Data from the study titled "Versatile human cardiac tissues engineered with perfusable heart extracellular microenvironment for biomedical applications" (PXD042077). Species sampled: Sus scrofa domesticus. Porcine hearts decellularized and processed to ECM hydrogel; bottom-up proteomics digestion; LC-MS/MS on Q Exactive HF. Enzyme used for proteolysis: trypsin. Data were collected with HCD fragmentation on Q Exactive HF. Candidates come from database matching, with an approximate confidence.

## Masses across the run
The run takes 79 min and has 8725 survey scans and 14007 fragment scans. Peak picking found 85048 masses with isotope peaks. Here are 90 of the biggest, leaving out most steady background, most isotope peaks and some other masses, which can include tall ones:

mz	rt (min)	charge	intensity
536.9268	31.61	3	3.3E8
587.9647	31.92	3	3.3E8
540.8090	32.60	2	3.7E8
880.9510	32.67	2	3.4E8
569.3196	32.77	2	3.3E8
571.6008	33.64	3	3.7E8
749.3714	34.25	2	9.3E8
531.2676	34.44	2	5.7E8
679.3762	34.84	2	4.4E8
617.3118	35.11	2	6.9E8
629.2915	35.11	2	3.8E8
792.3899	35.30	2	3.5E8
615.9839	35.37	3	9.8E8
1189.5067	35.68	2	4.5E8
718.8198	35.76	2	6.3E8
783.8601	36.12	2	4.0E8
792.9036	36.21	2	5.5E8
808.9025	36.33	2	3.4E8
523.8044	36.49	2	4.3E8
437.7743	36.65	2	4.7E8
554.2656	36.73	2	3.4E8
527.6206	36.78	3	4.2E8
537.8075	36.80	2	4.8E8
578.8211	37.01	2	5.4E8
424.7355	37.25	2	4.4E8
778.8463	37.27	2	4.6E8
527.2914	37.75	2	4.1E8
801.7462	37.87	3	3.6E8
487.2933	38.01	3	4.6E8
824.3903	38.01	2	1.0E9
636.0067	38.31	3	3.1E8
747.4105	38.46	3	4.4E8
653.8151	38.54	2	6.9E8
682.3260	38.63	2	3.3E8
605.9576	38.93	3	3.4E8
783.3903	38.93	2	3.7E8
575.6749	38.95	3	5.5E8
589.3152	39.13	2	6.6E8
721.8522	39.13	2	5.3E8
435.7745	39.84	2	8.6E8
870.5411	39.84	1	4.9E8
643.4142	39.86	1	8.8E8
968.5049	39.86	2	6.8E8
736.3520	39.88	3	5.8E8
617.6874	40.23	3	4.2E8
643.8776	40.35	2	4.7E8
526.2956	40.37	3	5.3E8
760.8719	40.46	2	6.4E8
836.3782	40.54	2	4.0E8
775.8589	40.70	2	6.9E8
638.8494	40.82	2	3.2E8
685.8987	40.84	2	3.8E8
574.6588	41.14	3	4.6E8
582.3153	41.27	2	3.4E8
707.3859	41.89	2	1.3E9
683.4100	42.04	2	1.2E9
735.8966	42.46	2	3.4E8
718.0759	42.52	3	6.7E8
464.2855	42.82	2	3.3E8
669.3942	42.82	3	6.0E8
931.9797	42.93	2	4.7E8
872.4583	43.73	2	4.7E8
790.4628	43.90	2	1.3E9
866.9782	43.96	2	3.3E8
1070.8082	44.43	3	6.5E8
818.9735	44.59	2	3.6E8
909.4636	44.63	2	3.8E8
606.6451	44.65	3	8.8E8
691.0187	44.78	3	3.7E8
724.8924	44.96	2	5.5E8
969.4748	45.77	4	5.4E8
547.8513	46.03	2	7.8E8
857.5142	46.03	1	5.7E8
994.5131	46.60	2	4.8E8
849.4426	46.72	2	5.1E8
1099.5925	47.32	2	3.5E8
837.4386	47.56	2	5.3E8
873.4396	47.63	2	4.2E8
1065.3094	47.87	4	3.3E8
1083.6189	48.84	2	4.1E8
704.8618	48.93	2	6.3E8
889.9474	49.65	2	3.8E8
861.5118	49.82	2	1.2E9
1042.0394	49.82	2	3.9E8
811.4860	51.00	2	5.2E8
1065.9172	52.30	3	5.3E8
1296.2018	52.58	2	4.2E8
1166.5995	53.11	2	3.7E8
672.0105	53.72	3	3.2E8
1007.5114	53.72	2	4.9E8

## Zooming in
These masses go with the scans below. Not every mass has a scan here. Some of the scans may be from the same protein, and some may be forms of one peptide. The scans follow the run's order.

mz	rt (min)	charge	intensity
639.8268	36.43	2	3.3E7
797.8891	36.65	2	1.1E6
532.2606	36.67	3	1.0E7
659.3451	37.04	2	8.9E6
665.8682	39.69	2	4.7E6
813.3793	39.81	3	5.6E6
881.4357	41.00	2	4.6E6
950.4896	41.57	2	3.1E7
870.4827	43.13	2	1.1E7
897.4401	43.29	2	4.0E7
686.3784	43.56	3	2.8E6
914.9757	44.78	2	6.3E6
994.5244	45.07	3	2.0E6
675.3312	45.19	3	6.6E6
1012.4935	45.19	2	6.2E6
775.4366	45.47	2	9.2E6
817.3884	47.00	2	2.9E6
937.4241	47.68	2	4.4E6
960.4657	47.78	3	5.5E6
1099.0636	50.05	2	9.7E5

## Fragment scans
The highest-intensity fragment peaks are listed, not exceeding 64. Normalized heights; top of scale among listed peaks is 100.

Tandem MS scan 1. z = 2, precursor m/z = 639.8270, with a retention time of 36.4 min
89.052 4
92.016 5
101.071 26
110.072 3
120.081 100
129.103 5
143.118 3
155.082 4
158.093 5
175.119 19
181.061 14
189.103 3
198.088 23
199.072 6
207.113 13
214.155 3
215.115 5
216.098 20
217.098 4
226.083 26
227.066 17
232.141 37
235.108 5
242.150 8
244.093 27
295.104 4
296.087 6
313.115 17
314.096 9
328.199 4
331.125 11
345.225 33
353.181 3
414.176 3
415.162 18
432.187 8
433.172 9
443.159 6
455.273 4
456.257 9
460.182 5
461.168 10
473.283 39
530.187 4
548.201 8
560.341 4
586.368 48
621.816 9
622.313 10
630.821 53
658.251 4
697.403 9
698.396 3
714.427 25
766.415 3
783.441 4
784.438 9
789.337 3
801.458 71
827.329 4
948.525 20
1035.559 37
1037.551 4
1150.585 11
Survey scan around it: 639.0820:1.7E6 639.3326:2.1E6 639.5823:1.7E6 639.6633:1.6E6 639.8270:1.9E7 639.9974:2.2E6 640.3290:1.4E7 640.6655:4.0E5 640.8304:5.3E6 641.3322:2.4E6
First choice: QDSFSQLQLGR - 0.99
From: Sorbin and SH3 domain-containing protein 1 isoform X1 (A0A481AWR3)
Peaks accounted for: a1 101.07, imm F 120.08, y1-NH3 158.09, y1 175.12, int(SF-CO) 207.11, int(QL-CO) 214.16, y2-NH3 215.12, a2 216.10, int(SF-H2O) 217.10, b2-H2O 226.08, b2-NH3 227.07, y2 232.14, int(SF) 235.11, int(QL) 242.15, b2 244.09, b3-H2O 313.12, b3-NH3 314.10, y3-NH3 328.20, b3 331.13, y3 345.23, y4-H2O 455.27, y4-NH3 456.26, b4-H2O 460.18, b4-NH3 461.17, y4 473.28, b5-NH3 548.20, y5 586.37, precursor-H2O++ 630.82, y6-NH3 697.40, y6 714.43, y7-H2O 783.44, y7-NH3 784.44, b7-NH3 789.34, y7 801.46, y8 948.53, y9 1035.56, y10 1150.59

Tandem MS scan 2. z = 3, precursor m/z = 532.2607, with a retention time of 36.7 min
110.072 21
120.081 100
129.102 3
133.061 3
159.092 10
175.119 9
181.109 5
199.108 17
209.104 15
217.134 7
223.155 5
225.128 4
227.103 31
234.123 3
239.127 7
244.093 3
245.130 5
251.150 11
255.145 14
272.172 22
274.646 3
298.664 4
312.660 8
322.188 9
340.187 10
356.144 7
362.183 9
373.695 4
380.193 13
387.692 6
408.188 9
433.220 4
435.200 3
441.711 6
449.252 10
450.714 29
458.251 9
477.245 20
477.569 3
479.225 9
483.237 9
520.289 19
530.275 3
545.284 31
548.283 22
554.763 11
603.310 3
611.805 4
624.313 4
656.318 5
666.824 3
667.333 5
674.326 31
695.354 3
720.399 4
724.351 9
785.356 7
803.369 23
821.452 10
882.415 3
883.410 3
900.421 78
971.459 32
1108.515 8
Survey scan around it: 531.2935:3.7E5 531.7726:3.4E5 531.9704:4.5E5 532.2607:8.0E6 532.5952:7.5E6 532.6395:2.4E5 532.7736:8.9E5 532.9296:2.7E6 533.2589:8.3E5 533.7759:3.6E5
First choice: FPELHAPEESWPR - 0.99
From: Sorbin and SH3 domain-containing protein 1 isoform X1 (A0A481AWR3)
Peaks accounted for: imm H 110.07, imm F 120.08, imm W 159.09, y1 175.12, int(HA-CO) 181.11, int(PE-CO) 199.11, int(HA) 209.10, a2 217.13, int(LH-CO) 223.16, int(PE) 227.10, b2 245.13, int(LH) 251.15, y2-NH3 255.15, y2 272.17, b5++ 312.66, int(LHA) 322.19, int(PEL) 340.19, int(PEE) 356.14, int(ELH-H2O) 362.18, int(ELH) 380.19, int(HAPE) 435.20, y7-H2O++ 441.71, y7++ 450.71, y3 458.25, int(PELH) 477.25, y12+++ 483.24, y4 545.28, int(PELHA) 548.28, y9++ 554.76, b5 624.31, y5-H2O 656.32, y11-H2O++ 666.82, y5 674.33, b6 695.35, y12++ 724.35, y6-H2O 785.36, y6 803.37, y7-H2O 882.42, y7 900.42, y8 971.46, y9 1108.52

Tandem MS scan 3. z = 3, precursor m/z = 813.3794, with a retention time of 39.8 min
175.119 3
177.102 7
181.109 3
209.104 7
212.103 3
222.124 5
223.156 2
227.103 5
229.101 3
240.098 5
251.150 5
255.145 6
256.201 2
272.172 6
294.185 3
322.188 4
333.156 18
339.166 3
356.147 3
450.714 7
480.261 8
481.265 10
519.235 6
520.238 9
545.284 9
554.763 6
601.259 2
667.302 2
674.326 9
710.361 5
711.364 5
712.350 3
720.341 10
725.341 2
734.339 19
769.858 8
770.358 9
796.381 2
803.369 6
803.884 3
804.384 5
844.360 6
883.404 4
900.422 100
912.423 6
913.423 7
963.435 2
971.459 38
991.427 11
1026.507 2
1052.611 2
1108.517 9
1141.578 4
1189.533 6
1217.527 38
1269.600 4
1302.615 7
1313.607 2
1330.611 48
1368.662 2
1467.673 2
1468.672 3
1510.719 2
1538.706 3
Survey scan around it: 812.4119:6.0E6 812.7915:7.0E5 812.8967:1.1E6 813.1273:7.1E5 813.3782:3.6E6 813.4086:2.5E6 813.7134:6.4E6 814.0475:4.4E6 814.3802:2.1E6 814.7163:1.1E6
Relative to scan 2, the neutral mass is about 843.36 Da heavier. Shared peaks include that scan's y4, y5, y6, y7, y7++, y8, y9 and y9++. Shifted by that mass, divided by the ion's charge: that scan's b5 to 1467.67 (b12 here), b5++ to 734.34 (b12++ here), b6 to 1538.71 (b13 here).
First choice: C[+39.9949]LSSEQRFPELHAPEESWPR - 0.65; alternatively other - 0.35
From: Sorbin and SH3 domain-containing protein 1 isoform X1 (A0A481AWR3), if the peptide is right
Peaks accounted for: y1 175.12, int(HA-CO) 181.11, int(HA) 209.10, int(LH-CO) 223.16, int(PE) 227.10, a2 229.10, int(LH) 251.15, y2-NH3 255.15, y2 272.17, int(LHA) 322.19, int(PEE) 356.15, y7++ 450.71, y4 545.28, y9++ 554.76, y5 674.33, b12++ 734.34, b13++ 769.86, b13++ isotope 770.36, y6 803.37, b7 844.36, y7 900.42, a8 963.44, y8 971.46, b8 991.43, y9 1108.52, a10 1189.53, b10 1217.53, a11 1302.62, b11 1330.61, b12 1467.67, b12 isotope 1468.67, a13 1510.72, b13 1538.71

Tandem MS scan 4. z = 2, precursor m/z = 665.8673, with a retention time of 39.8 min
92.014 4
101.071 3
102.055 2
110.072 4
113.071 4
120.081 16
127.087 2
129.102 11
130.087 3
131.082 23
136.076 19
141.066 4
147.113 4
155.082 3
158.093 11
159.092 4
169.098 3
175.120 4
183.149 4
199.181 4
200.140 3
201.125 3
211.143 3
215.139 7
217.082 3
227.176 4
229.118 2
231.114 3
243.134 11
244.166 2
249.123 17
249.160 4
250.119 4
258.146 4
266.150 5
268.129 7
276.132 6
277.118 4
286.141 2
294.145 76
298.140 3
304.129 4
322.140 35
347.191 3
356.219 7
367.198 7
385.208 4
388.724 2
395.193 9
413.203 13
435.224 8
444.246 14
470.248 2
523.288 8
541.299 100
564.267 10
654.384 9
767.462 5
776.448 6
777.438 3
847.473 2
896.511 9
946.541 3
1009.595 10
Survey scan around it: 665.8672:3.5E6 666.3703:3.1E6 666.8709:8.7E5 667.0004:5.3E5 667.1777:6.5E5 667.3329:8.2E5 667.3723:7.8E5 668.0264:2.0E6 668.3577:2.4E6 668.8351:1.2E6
First choice: [+57.0215]-TYIELLPPAEK - 0.70; alternatively other - 0.30
From: Sorbin and SH3 domain-containing protein 1 isoform X1 (A0A481AWR3), if the peptide is right
Peaks accounted for: imm E 102.06, y1-H2O 129.10, y1-NH3 130.09, a1 131.08, imm Y 136.08, y1 147.11, int(PA) 169.10, int(LP-CO) 183.15, int(LL-CO) 199.18, int(LP) 211.14, int(IE-CO) 215.14, int(LL) 227.18, int(IE) 243.13, y2-H2O 258.15, int(PPA) 266.15, a2 294.15, int(PAE) 298.14, b2-H2O 304.13, b2 322.14, y3 347.19, int(IEL) 356.22, int(PPAE) 395.19, b3 435.22, y4 444.25, y5-H2O 523.29, y5 541.30, b4 564.27, y6 654.38, y7 767.46, y8 896.51, y9 1009.60

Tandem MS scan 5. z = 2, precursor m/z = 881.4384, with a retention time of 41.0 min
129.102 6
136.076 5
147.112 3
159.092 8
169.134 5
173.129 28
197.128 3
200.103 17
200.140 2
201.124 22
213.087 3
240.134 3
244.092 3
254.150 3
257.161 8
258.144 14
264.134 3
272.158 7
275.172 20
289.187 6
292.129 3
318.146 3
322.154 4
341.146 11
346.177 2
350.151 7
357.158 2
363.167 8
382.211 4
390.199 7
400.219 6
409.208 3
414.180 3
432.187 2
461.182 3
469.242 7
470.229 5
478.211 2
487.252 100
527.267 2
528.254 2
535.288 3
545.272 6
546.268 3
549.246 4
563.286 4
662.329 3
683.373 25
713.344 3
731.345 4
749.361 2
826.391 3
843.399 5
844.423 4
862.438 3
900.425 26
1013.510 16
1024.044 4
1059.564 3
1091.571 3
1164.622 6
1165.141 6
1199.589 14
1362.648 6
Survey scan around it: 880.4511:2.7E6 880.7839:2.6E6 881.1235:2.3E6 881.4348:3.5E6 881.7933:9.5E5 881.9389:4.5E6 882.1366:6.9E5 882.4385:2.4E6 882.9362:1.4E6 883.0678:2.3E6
First choice: SIAQYWLGC[+57.0215]PVPDQK - 0.99
From: Vitronectin (VTN, P48819)
Peaks accounted for: y1-H2O 129.10, imm Y 136.08, y1 147.11, imm W 159.09, int(PV-CO) 169.13, a2 173.13, int(PV) 197.13, int(AQ) 200.10, b2 201.12, int(PD) 213.09, int(DQ) 244.09, b3-H2O 254.15, y2-H2O 257.16, y2-NH3 258.14, int(QY-CO) 264.13, b3 272.16, y2 275.17, int(QY) 292.13, int(YW-CO) 322.15, int(PDQ) 341.15, int(YW) 350.15, int(C[+57.0215]PV) 357.16, int(AQY) 363.17, b4-H2O 382.21, y3 390.20, b4 400.22, int(PVPD) 409.21, int(GC[+57.0215]PV) 414.18, y4-H2O 469.24, y4-NH3 470.23, int(QYW) 478.21, y4 487.25, a5 535.29, b5-H2O 545.27, int(AQYW) 549.25, b5 563.29, y6 683.37, b6-H2O 731.35, b6 749.36, y7 843.40, y8 900.43, y9 1013.51, y10 1199.59, y11 1362.65

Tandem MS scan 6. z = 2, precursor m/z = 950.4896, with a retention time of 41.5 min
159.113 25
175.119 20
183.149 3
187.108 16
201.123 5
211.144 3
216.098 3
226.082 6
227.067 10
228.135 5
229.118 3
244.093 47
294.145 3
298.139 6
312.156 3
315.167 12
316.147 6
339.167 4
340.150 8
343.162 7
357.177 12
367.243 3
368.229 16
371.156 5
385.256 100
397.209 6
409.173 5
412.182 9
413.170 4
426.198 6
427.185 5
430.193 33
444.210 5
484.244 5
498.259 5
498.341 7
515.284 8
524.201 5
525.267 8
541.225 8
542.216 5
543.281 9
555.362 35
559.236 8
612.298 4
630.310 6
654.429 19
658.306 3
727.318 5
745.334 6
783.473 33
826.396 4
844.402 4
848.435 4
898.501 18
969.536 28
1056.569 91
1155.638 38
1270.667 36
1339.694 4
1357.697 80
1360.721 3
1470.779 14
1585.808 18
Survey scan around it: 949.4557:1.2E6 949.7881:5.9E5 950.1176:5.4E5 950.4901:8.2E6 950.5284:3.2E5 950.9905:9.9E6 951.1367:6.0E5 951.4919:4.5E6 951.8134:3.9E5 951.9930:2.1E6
First choice: SVQDLSDVSADEVGIPLR - 0.99
From: Sorbin and SH3 domain-containing protein 1 isoform X1 (A0A481AWR3)
Peaks accounted for: a2 159.11, y1 175.12, int(IP-CO) 183.15, b2 187.11, int(LS) 201.12, int(IP) 211.14, int(QD-CO) 216.10, int(VQ) 228.14, int(DL) 229.12, int(QD) 244.09, b3-NH3 298.14, b3 315.17, int(VQD) 343.16, int(QDL) 357.18, y3-H2O 367.24, y3-NH3 368.23, y3 385.26, b4-H2O 412.18, b4-NH3 413.17, b4 430.19, int(QDLS) 444.21, y4 498.34, a5 515.28, b5-H2O 525.27, b5 543.28, y5 555.36, b6-H2O 612.30, b6 630.31, y6 654.43, b7 745.33, y7 783.47, b8-H2O 826.40, b8 844.40, y16-H2O++ 848.44, y8 898.50, y9 969.54, y10 1056.57, y11 1155.64, y12 1270.67, y13-H2O 1339.69, y13 1357.70, y14 1470.78, y15 1585.81

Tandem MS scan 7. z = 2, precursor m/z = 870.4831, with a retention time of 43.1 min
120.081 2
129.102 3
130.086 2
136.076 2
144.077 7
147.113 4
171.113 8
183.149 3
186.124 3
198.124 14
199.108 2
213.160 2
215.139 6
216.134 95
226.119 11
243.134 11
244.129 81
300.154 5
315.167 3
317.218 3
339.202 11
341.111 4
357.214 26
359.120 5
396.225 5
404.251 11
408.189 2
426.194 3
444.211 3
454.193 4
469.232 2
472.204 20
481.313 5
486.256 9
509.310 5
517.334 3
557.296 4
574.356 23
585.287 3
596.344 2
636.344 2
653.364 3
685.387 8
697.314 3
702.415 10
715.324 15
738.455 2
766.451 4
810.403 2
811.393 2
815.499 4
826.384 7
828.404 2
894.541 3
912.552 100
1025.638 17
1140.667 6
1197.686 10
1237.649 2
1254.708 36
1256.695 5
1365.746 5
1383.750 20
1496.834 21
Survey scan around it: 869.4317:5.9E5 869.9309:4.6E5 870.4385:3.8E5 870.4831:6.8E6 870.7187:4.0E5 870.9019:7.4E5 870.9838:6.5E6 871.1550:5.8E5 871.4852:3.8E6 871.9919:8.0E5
First choice: [+57.0215]-SVLEGGDIPLQGLSGLK - 0.55; alternatively other - 0.45
From: Sorbin and SH3 domain-containing protein 1 isoform X1 (A0A481AWR3), if the peptide is right
Peaks accounted for: y1-H2O 129.10, y1-NH3 130.09, y1 147.11, int(GL) 171.11, int(VL) 213.16, int(LE-CO) 215.14, a2 216.13, b2-H2O 226.12, int(LE) 243.13, b2 244.13, int(LEG) 300.15, int(GLSG) 315.17, y3 317.22, b3-H2O 339.20, b3 357.21, int(EGGD) 359.12, int(PLQG) 396.23, y4 404.25, b4 486.26, int(PLQGL) 509.31, y5 517.33, y6 574.36, int(PLQGLS) 596.34, y7-NH3 685.39, b7-H2O 697.31, y7 702.42, b7 715.32, b8-H2O 810.40, y8 815.50, b8 828.40, y9-H2O 894.54, y9 912.55, y10 1025.64, y11 1140.67, y12 1197.69, y13 1254.71, y14-H2O 1365.75, y14 1383.75, y15 1496.83

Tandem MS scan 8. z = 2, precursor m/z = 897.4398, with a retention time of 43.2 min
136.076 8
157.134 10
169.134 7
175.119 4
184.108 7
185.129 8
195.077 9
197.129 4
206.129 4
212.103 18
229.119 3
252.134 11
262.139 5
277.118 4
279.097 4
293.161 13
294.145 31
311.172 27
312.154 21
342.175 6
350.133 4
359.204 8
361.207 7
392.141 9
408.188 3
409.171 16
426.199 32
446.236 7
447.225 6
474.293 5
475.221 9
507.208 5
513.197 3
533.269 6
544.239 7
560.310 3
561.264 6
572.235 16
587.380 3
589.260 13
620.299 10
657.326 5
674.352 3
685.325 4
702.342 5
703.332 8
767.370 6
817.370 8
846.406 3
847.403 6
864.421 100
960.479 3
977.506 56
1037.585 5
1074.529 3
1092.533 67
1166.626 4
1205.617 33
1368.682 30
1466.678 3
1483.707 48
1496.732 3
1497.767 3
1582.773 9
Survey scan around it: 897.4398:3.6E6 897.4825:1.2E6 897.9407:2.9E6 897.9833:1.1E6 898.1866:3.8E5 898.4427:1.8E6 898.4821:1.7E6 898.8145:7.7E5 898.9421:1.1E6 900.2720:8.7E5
First choice: NPVDYIDLPFSSSPSR - 0.99
From: Sorbin and SH3 domain-containing protein 1 isoform X1 (A0A481AWR3)
Peaks accounted for: imm Y 136.08, int(PV-CO) 169.13, y1 175.12, a2 184.11, b2-NH3 195.08, int(PV) 197.13, b2 212.10, int(ID) 229.12, int(DY) 279.10, b3-H2O 293.16, b3-NH3 294.15, b3 311.17, int(PVD) 312.15, y3-NH3 342.18, y3 359.20, b4-H2O 408.19, b4-NH3 409.17, b4 426.20, y4 446.24, int(PVDY) 475.22, int(DYID) 507.21, y5 533.27, a5 561.26, b5-NH3 572.24, b5 589.26, y6 620.30, a6 674.35, b6-NH3 685.33, b6 702.34, int(PVDYID) 703.33, y7 767.37, b7 817.37, y8-H2O 846.41, y8-NH3 847.40, y8 864.42, y9-NH3 960.48, y9 977.51, y10-H2O 1074.53, y10 1092.53, y11 1205.62, y12 1368.68, y13-NH3 1466.68, y13 1483.71, y14 1582.77
Looks chimeric with: AIIDNTESYSLLIVDK, charge 2, m/z 897.48; its peaks: b2 185.13, y2 262.14, y3 361.21, y4 474.29, y5 587.38, y9 1037.59, y10 1166.63

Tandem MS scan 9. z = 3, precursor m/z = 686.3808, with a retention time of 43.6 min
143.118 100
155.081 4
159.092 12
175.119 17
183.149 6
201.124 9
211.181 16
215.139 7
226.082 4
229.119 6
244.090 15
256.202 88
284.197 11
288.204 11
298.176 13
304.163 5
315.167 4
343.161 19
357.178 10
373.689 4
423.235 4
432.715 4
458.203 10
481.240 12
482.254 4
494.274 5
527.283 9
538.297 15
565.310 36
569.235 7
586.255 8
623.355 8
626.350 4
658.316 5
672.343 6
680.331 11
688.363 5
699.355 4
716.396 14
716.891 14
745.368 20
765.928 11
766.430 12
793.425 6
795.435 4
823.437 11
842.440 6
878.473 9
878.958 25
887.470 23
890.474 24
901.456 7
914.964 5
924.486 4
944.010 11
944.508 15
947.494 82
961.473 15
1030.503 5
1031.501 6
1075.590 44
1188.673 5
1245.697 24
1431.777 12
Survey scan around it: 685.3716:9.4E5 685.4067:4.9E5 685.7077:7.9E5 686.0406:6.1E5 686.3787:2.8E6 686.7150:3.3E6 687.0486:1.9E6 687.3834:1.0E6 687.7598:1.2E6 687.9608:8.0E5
First choice: [+57.0215]-LIQDVWGIKGPIDAAFTR - 0.75; alternatively other - 0.25
From: Vitronectin (VTN, P48819), if the peptide is right
Peaks accounted for: a1 143.12, int(GP) 155.08, imm W 159.09, y1 175.12, int(ID-CO) 201.12, int(ID) 229.12, a2 256.20, b2 284.20, int(QDV) 343.16, int(IQD) 357.18, y3 423.24, int(DVWG) 458.20, y4 494.27, b4 527.28, y10++ 538.30, y5 565.31, y12++ 623.36, b5 626.35, y6 680.33, y13++ 716.40, y13++ isotope 716.89, y14++ 765.93, y14++ isotope 766.43, y7 793.43, y15++ 823.44, y16-H2O++ 878.47, y16-NH3++ 878.96, y16++ 887.47, y8 890.47, y17++ 944.01, y17++ isotope 944.51, y9 947.49, y10 1075.59, y11 1188.67, y12 1245.70, y13 1431.78

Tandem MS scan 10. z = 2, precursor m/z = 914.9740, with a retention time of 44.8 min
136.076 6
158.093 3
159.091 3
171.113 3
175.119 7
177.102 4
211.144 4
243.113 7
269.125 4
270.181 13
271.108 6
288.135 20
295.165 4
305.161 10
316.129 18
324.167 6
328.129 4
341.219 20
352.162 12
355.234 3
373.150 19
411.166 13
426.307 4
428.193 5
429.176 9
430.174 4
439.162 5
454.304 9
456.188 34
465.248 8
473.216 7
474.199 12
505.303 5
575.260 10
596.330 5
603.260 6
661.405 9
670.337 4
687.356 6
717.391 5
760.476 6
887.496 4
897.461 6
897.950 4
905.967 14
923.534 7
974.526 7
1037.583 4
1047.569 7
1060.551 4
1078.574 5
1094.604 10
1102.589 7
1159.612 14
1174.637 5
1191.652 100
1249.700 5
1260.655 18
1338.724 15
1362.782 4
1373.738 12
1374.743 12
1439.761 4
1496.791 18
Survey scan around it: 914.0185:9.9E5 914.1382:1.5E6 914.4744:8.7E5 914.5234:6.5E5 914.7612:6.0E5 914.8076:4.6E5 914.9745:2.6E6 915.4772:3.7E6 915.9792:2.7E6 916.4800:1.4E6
First choice: [+57.0215]-QFGTFPGNYVRPLYL - 0.50; alternatively other - 0.50
From: Sorbin and SH3 domain-containing protein 1 isoform X1 (A0A481AWR3), if the peptide is right
Peaks accounted for: imm Y 136.08, a1 158.09, int(PL) 211.14, int(PGN) 269.13, y2 295.17, a2 305.16, b2-NH3 316.13, b3-NH3 373.15, b4-H2O 473.22, b4-NH3 474.20, y4 505.30, y10++ 596.33, y5 661.41, int(PGNYVR) 687.36, y6 760.48, precursor-H2O++ 905.97, y7 923.53, y8 1037.58, y9 1094.60, y10-NH3 1174.64, y10 1191.65, y11 1338.72, y12 1439.76, y13 1496.79

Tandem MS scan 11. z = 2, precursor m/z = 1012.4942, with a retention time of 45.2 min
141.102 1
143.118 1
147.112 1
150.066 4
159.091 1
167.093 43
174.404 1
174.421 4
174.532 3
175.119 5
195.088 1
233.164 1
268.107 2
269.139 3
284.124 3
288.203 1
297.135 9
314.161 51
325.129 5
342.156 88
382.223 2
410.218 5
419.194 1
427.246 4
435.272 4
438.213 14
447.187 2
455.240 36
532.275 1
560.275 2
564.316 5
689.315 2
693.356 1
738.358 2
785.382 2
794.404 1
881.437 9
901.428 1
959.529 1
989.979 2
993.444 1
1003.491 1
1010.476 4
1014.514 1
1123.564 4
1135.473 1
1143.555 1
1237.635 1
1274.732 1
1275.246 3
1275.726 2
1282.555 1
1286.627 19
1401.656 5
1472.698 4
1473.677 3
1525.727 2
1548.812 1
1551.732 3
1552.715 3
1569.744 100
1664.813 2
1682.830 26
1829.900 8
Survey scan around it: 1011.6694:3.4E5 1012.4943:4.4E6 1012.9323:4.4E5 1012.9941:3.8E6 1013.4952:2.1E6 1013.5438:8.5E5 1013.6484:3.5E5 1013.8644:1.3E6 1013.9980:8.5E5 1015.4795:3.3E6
First choice: [+57.0215]-HFIPADYLESTEEFIR - 0.75; alternatively H[+57.0215]FIPADYLESTEEFIR - 0.15
From: Sorbin and SH3 domain-containing protein 1 isoform X1 (A0A481AWR3)
Fragments explained for the first candidate: a1 167.09, y1 175.12, b1 195.09, int(PAD) 284.12, y2 288.20, a2 314.16, b2 342.16, a3 427.25, y3 435.27, int(PADY) 447.19, b3 455.24, int(PADYL) 560.28, y4 564.32, int(PADYLE) 689.32, y5 693.36, b6 738.36, y13++ 785.38, y6 794.40, y7 881.44, b7 901.43, precursor-H2O++ 1003.49, y8 1010.48, b8 1014.51, y9 1123.56, b9 1143.56, y10 1286.63, y11 1401.66, y12 1472.70, y13-H2O 1551.73, y13-NH3 1552.72, y13 1569.74, y14-H2O 1664.81, y14 1682.83, y15 1829.90

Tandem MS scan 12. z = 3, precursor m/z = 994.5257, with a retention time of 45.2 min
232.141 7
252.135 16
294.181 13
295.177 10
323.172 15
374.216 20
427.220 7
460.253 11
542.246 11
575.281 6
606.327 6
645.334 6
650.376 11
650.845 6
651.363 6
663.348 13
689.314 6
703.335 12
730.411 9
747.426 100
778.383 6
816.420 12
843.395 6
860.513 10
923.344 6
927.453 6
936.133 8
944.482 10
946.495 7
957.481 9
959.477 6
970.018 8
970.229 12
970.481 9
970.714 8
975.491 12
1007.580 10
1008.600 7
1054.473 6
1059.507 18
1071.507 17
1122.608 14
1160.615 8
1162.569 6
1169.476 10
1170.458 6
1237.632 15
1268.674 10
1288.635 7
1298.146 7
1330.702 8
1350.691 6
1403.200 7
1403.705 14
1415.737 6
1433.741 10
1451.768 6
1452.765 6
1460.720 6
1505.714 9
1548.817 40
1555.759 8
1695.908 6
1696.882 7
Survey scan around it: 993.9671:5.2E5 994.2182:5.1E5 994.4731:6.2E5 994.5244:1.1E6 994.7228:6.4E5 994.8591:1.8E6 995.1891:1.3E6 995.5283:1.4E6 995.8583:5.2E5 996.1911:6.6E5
First choice: GPPAPATAPAGSPLTFPTLDDFIPPHLQR - 0.99
From: Sorbin and SH3 domain-containing protein 1 isoform X1 (A0A481AWR3)
Peaks accounted for: b3 252.14, a4 295.18, b4 323.17, y6++ 374.22, int(PTLD) 427.22, int(PTLDD) 542.25, b8-H2O 645.33, y5 650.38, b8 663.35, int(PTLDDF) 689.31, y6 747.43, y7 860.51, b12-H2O 957.48, b12 975.49, y8 1007.58, y9 1122.61, y10 1237.63, b15-H2O 1268.67, b16-H2O 1415.74, b16 1433.74, y12 1451.77, y12 isotope 1452.77, y13 1548.82

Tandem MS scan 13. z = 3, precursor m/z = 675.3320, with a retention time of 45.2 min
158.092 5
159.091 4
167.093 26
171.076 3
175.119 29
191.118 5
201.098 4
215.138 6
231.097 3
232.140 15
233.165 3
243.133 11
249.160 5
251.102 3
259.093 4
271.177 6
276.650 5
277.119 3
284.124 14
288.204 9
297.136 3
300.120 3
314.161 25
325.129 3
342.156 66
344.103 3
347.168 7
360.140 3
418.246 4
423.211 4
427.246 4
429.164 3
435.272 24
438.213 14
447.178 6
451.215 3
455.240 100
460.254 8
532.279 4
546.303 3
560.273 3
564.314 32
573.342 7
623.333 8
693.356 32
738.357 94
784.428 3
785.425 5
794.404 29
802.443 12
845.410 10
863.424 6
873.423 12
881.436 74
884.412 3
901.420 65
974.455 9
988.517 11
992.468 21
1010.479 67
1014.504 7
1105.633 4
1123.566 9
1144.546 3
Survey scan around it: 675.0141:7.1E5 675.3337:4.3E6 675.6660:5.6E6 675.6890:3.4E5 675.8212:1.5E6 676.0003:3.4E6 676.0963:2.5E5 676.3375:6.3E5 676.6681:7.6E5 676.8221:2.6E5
First choice: [+57.0215]-HFIPADYLESTEEFIR - 0.60; alternatively H[+57.0215]FIPADYLESTEEFIR - 0.15; alternatively other - 0.25
From: Sorbin and SH3 domain-containing protein 1 isoform X1 (A0A481AWR3), if the peptide is right
Fragments explained for the first candidate: y1-NH3 158.09, a1 167.09, y1 175.12, int(LE-CO) 215.14, int(TE) 231.10, int(LE) 243.13, int(EE) 259.09, y2-NH3 271.18, b4++ 276.65, int(EF) 277.12, int(PAD) 284.12, y2 288.20, a2 314.16, b2 342.16, int(TEE) 360.14, y3-NH3 418.25, a3 427.25, y3 435.27, b7++ 451.22, b3 455.24, y4-H2O 546.30, int(PADYL) 560.27, y4 564.31, b5 623.33, y5 693.36, b6 738.36, y6 794.40, y7-H2O 863.42, a7 873.42, y7 881.44, b7 901.42, y8-H2O 992.47, y8 1010.48, b8 1014.50, y9 1123.57

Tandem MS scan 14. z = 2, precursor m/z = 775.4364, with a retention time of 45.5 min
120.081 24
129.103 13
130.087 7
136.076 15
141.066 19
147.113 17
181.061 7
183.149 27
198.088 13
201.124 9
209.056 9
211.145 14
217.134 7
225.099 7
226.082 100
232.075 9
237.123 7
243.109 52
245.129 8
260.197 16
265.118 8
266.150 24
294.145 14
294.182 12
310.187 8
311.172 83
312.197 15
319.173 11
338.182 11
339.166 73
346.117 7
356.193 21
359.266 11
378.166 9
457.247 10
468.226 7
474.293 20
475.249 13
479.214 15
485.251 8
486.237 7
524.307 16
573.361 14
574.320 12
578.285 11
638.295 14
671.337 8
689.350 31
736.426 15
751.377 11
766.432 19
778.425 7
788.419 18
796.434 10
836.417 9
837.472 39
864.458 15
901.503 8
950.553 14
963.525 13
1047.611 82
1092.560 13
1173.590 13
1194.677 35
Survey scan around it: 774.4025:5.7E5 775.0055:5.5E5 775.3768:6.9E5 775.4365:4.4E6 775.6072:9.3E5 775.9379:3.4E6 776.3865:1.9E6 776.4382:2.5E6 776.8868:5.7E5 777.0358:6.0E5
First choice: no confident match

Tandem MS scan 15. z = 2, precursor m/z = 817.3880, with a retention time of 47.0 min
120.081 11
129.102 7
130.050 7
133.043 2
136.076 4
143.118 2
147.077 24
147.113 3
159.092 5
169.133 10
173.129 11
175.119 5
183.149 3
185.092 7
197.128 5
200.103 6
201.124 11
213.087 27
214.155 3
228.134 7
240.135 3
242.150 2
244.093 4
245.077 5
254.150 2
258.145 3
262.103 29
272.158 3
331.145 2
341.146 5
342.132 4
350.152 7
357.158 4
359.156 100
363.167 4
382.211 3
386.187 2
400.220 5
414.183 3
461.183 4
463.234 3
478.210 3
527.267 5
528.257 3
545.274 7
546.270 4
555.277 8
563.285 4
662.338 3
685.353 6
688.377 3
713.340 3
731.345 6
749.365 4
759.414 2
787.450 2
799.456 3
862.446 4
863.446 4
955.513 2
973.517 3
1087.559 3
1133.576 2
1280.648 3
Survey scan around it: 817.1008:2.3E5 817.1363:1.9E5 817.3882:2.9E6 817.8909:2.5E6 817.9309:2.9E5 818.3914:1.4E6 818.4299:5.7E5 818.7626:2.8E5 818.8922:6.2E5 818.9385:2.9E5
Relative to scan 5, this peptide measures about 128.10 Da lighter. Recurring here: scan 5's b2, b3, b4, b5 and b6. Moved by the same mass: that scan's y2 to 147.08 (y1 here), y3 to 262.10 (y2 here), y4 to 359.16 (y3 here), y6 to 555.28 (y5 here).
First choice: SIAQYWLGC[+57.0215]PVPDQ - 0.99
From: Vitronectin (VTN, P48819)
Peaks accounted for: y1-NH3 130.05, imm C(cam) 133.04, imm Y 136.08, y1 147.08, imm W 159.09, int(PV-CO) 169.13, a2 173.13, int(PD-CO) 185.09, int(PV) 197.13, int(AQ) 200.10, b2 201.12, int(PD) 213.09, y2-H2O 244.09, y2-NH3 245.08, b3-H2O 254.15, y2 262.10, b3 272.16, int(LGC[+57.0215]) 331.15, y3-H2O 341.15, y3-NH3 342.13, int(YW) 350.15, int(C[+57.0215]PV) 357.16, y3 359.16, int(AQY) 363.17, b4-H2O 382.21, b4 400.22, int(GC[+57.0215]PV) 414.18, int(YWL) 463.23, int(QYW) 478.21, b5-H2O 545.27, y5 555.28, b5 563.29, b6-H2O 731.35, b6 749.37, b7 862.45

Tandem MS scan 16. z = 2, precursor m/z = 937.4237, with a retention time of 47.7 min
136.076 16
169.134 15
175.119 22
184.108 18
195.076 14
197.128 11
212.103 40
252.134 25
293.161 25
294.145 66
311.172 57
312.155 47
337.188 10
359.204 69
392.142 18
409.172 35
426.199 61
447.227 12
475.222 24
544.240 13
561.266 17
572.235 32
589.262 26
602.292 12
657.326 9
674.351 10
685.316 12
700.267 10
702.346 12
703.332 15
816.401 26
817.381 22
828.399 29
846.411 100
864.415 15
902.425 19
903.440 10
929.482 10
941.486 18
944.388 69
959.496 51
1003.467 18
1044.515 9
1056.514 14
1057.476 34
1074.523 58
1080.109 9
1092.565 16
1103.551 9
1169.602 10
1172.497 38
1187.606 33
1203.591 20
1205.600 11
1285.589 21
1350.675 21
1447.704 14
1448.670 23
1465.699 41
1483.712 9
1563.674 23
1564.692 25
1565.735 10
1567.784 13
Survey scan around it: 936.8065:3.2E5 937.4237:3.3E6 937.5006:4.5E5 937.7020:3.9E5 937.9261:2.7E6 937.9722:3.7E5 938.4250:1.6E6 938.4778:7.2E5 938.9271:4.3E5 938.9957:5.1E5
Relative to scan 8, this peptide measures about 79.97 Da heavier. The peaks in common include that scan's b2, b3, b4, b5, b6, b7, y1 and y3. Shifted by that mass: scan 8's y6 to 700.27, y8 to 944.39, y9 to 1057.48, y10 to 1172.50, y11 to 1285.59.
First choice: NPVDYIDLPFSSS[+79.9663]PSR - 0.85; alternatively NPVDYIDLPFS[+79.9663]SSPSR - 0.10; alternatively NPVDYIDLPFSS[+79.9663]SPSR - 0.05
From: Sorbin and SH3 domain-containing protein 1 isoform X1 (A0A481AWR3)
Fragments explained for the first candidate: imm Y 136.08, int(PV-CO) 169.13, y1 175.12, a2 184.11, b2-NH3 195.08, int(PV) 197.13, b2 212.10, b3-H2O 293.16, b3-NH3 294.15, b3 311.17, int(PVD) 312.16, y3 359.20, b4-NH3 409.17, b4 426.20, int(PVDY) 475.22, a5 561.27, b5-NH3 572.24, b5 589.26, y6-H3PO4 602.29, a6 674.35, b6-NH3 685.32, y6 700.27, b6 702.35, int(PVDYID) 703.33, b7 817.38, y8-H3PO4 846.41, y8 944.39, y9-H3PO4 959.50, y9 1057.48, y10-H3PO4 1074.52, y10 1172.50, y11-H3PO4 1187.61, y11 1285.59, y12-H3PO4 1350.68, y13-H3PO4 1465.70, y13 1563.67

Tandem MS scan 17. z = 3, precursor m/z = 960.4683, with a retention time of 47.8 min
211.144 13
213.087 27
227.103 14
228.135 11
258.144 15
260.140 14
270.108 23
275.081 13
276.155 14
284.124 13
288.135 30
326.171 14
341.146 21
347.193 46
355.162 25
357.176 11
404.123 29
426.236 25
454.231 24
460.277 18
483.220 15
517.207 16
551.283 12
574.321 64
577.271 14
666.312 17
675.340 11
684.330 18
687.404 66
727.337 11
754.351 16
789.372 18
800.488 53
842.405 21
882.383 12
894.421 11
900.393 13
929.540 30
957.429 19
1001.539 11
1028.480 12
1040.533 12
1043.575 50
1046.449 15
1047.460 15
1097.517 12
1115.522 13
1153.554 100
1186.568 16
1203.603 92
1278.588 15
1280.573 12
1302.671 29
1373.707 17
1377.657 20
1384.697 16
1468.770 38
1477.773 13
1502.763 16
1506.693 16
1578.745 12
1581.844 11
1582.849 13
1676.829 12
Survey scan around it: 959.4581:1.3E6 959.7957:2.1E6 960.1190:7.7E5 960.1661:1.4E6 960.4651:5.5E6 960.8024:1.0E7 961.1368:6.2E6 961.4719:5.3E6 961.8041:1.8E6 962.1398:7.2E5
First choice: AGPDLTESEKSYVEAVC[+57.0215]NEIINIAEK - 0.99
From: Sorbin and SH3 domain-containing protein 1 isoform X1 (A0A481AWR3)
Peaks accounted for: int(PD) 213.09, int(IN) 228.14, y2-H2O 258.14, int(GPD) 270.11, int(C[+57.0215]N) 275.08, y2 276.16, int(PDL) 326.17, b4 341.15, y3 347.19, int(NEI) 357.18, int(C[+57.0215]NE) 404.12, a5 426.24, b5 454.23, y4 460.28, int(C[+57.0215]NEI) 517.21, y5 574.32, b7-H2O 666.31, y6 687.40, b15++ 789.37, y7 800.49, b9-H2O 882.38, b9 900.39, y8 929.54, b10 1028.48, y9 1043.58, b11-H2O 1097.52, b11 1115.52, b21++ 1153.55, y10-NH3 1186.57, y10 1203.60, b12 1278.59, y11 1302.67, y12 1373.71, b13 1377.66, y13 1502.76, b14 1506.69

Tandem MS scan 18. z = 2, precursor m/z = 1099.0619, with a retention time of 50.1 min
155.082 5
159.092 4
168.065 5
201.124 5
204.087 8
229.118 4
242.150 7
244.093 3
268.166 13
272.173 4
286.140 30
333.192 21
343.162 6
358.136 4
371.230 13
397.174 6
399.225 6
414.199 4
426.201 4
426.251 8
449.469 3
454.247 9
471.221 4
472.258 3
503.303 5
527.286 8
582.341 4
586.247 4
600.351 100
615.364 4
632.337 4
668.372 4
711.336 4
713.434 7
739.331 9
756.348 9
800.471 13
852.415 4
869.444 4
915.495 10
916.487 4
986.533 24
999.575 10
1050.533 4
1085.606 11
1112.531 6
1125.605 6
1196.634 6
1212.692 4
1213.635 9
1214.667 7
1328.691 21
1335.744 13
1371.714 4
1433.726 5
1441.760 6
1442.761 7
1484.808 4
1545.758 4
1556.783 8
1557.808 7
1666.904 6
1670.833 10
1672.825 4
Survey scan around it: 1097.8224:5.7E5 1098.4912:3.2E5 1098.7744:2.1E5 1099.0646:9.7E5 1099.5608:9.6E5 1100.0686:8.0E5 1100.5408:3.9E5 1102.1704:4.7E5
First choice: LGDLQNDIDQVADSLPGLWK - 0.99
From: Multimerin-2 (A0A4X1VHL5)
Peaks accounted for: int(PG) 155.08, imm W 159.09, int(SL) 201.12, int(DL) 229.12, int(LQ) 242.15, int(DQ) 244.09, int(LPG) 268.17, b3 286.14, y2 333.19, int(NDI) 343.16, int(QND) 358.14, a4 371.23, b4 399.23, int(GDLQ) 414.20, int(PGLW) 454.25, int(DLQN) 471.22, y4 503.30, b5 527.29, y5 600.35, y6 713.43, b7-NH3 739.33, b7 756.35, y7 800.47, b8-NH3 852.42, b8 869.44, y8 915.50, y9 986.53, y10 1085.61, b10 1112.53, y11-NH3 1196.63, y11 1213.64, y12 1328.69, y13 1441.76, y13 isotope 1442.76, y14 1556.78, y15 1670.83

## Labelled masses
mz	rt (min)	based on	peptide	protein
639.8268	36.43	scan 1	QDSFSQLQLGR	Sorbin and SH3 domain-containing protein 1 isoform X1 (A0A481AWR3)
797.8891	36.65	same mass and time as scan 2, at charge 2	FPELHAPEESWPR	Sorbin and SH3 domain-containing protein 1 isoform X1 (A0A481AWR3)
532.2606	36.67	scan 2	FPELHAPEESWPR	Sorbin and SH3 domain-containing protein 1 isoform X1 (A0A481AWR3)
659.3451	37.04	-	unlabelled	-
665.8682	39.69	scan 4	[+57.0215]-TYIELLPPAEK (uncertain)	Sorbin and SH3 domain-containing protein 1 isoform X1 (A0A481AWR3), if the peptide is right
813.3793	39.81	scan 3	C[+39.9949]LSSEQRFPELHAPEESWPR (uncertain)	Sorbin and SH3 domain-containing protein 1 isoform X1 (A0A481AWR3), if the peptide is right
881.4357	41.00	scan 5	SIAQYWLGC[+57.0215]PVPDQK	VTN
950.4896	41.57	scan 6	SVQDLSDVSADEVGIPLR	Sorbin and SH3 domain-containing protein 1 isoform X1 (A0A481AWR3)
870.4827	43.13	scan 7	[+57.0215]-SVLEGGDIPLQGLSGLK (uncertain)	Sorbin and SH3 domain-containing protein 1 isoform X1 (A0A481AWR3), if the peptide is right
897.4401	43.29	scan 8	NPVDYIDLPFSSSPSR	Sorbin and SH3 domain-containing protein 1 isoform X1 (A0A481AWR3)
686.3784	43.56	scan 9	[+57.0215]-LIQDVWGIKGPIDAAFTR (uncertain)	VTN, if the peptide is right
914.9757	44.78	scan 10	[+57.0215]-QFGTFPGNYVRPLYL (uncertain)	Sorbin and SH3 domain-containing protein 1 isoform X1 (A0A481AWR3), if the peptide is right
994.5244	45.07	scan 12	GPPAPATAPAGSPLTFPTLDDFIPPHLQR	Sorbin and SH3 domain-containing protein 1 isoform X1 (A0A481AWR3)
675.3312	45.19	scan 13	[+57.0215]-HFIPADYLESTEEFIR (uncertain)	Sorbin and SH3 domain-containing protein 1 isoform X1 (A0A481AWR3), if the peptide is right
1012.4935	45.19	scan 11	[+57.0215]-HFIPADYLESTEEFIR (site uncertain)	Sorbin and SH3 domain-containing protein 1 isoform X1 (A0A481AWR3)
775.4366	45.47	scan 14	unlabelled	-
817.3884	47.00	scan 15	SIAQYWLGC[+57.0215]PVPDQ	VTN
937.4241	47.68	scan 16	NPVDYIDLPFSSS[+79.9663]PSR (site uncertain)	Sorbin and SH3 domain-containing protein 1 isoform X1 (A0A481AWR3)
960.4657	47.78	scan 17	AGPDLTESEKSYVEAVC[+57.0215]NEIINIAEK	Sorbin and SH3 domain-containing protein 1 isoform X1 (A0A481AWR3)
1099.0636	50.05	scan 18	LGDLQNDIDQVADSLPGLWK	Multimerin-2 (A0A4X1VHL5)

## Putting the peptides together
- Scans 1, 2, 6, 8, 11, 12, 16 and 17: 7 peptides of Sorbin and SH3 domain-containing protein 1 isoform X1 (A0A481AWR3). These scans cover residues 146-174, 326-343, 673-688, 890-905, 1046-1056, 1119-1131 and 1174-1199 of its 1309 residues. Scans 3, 4, 7, 10 and 13 may belong here too.
- Scans 5 and 15: 2 peptides of Vitronectin (VTN, P48819). These scans cover residues 445-459 of its 459 residues. Scan 9 may belong here too.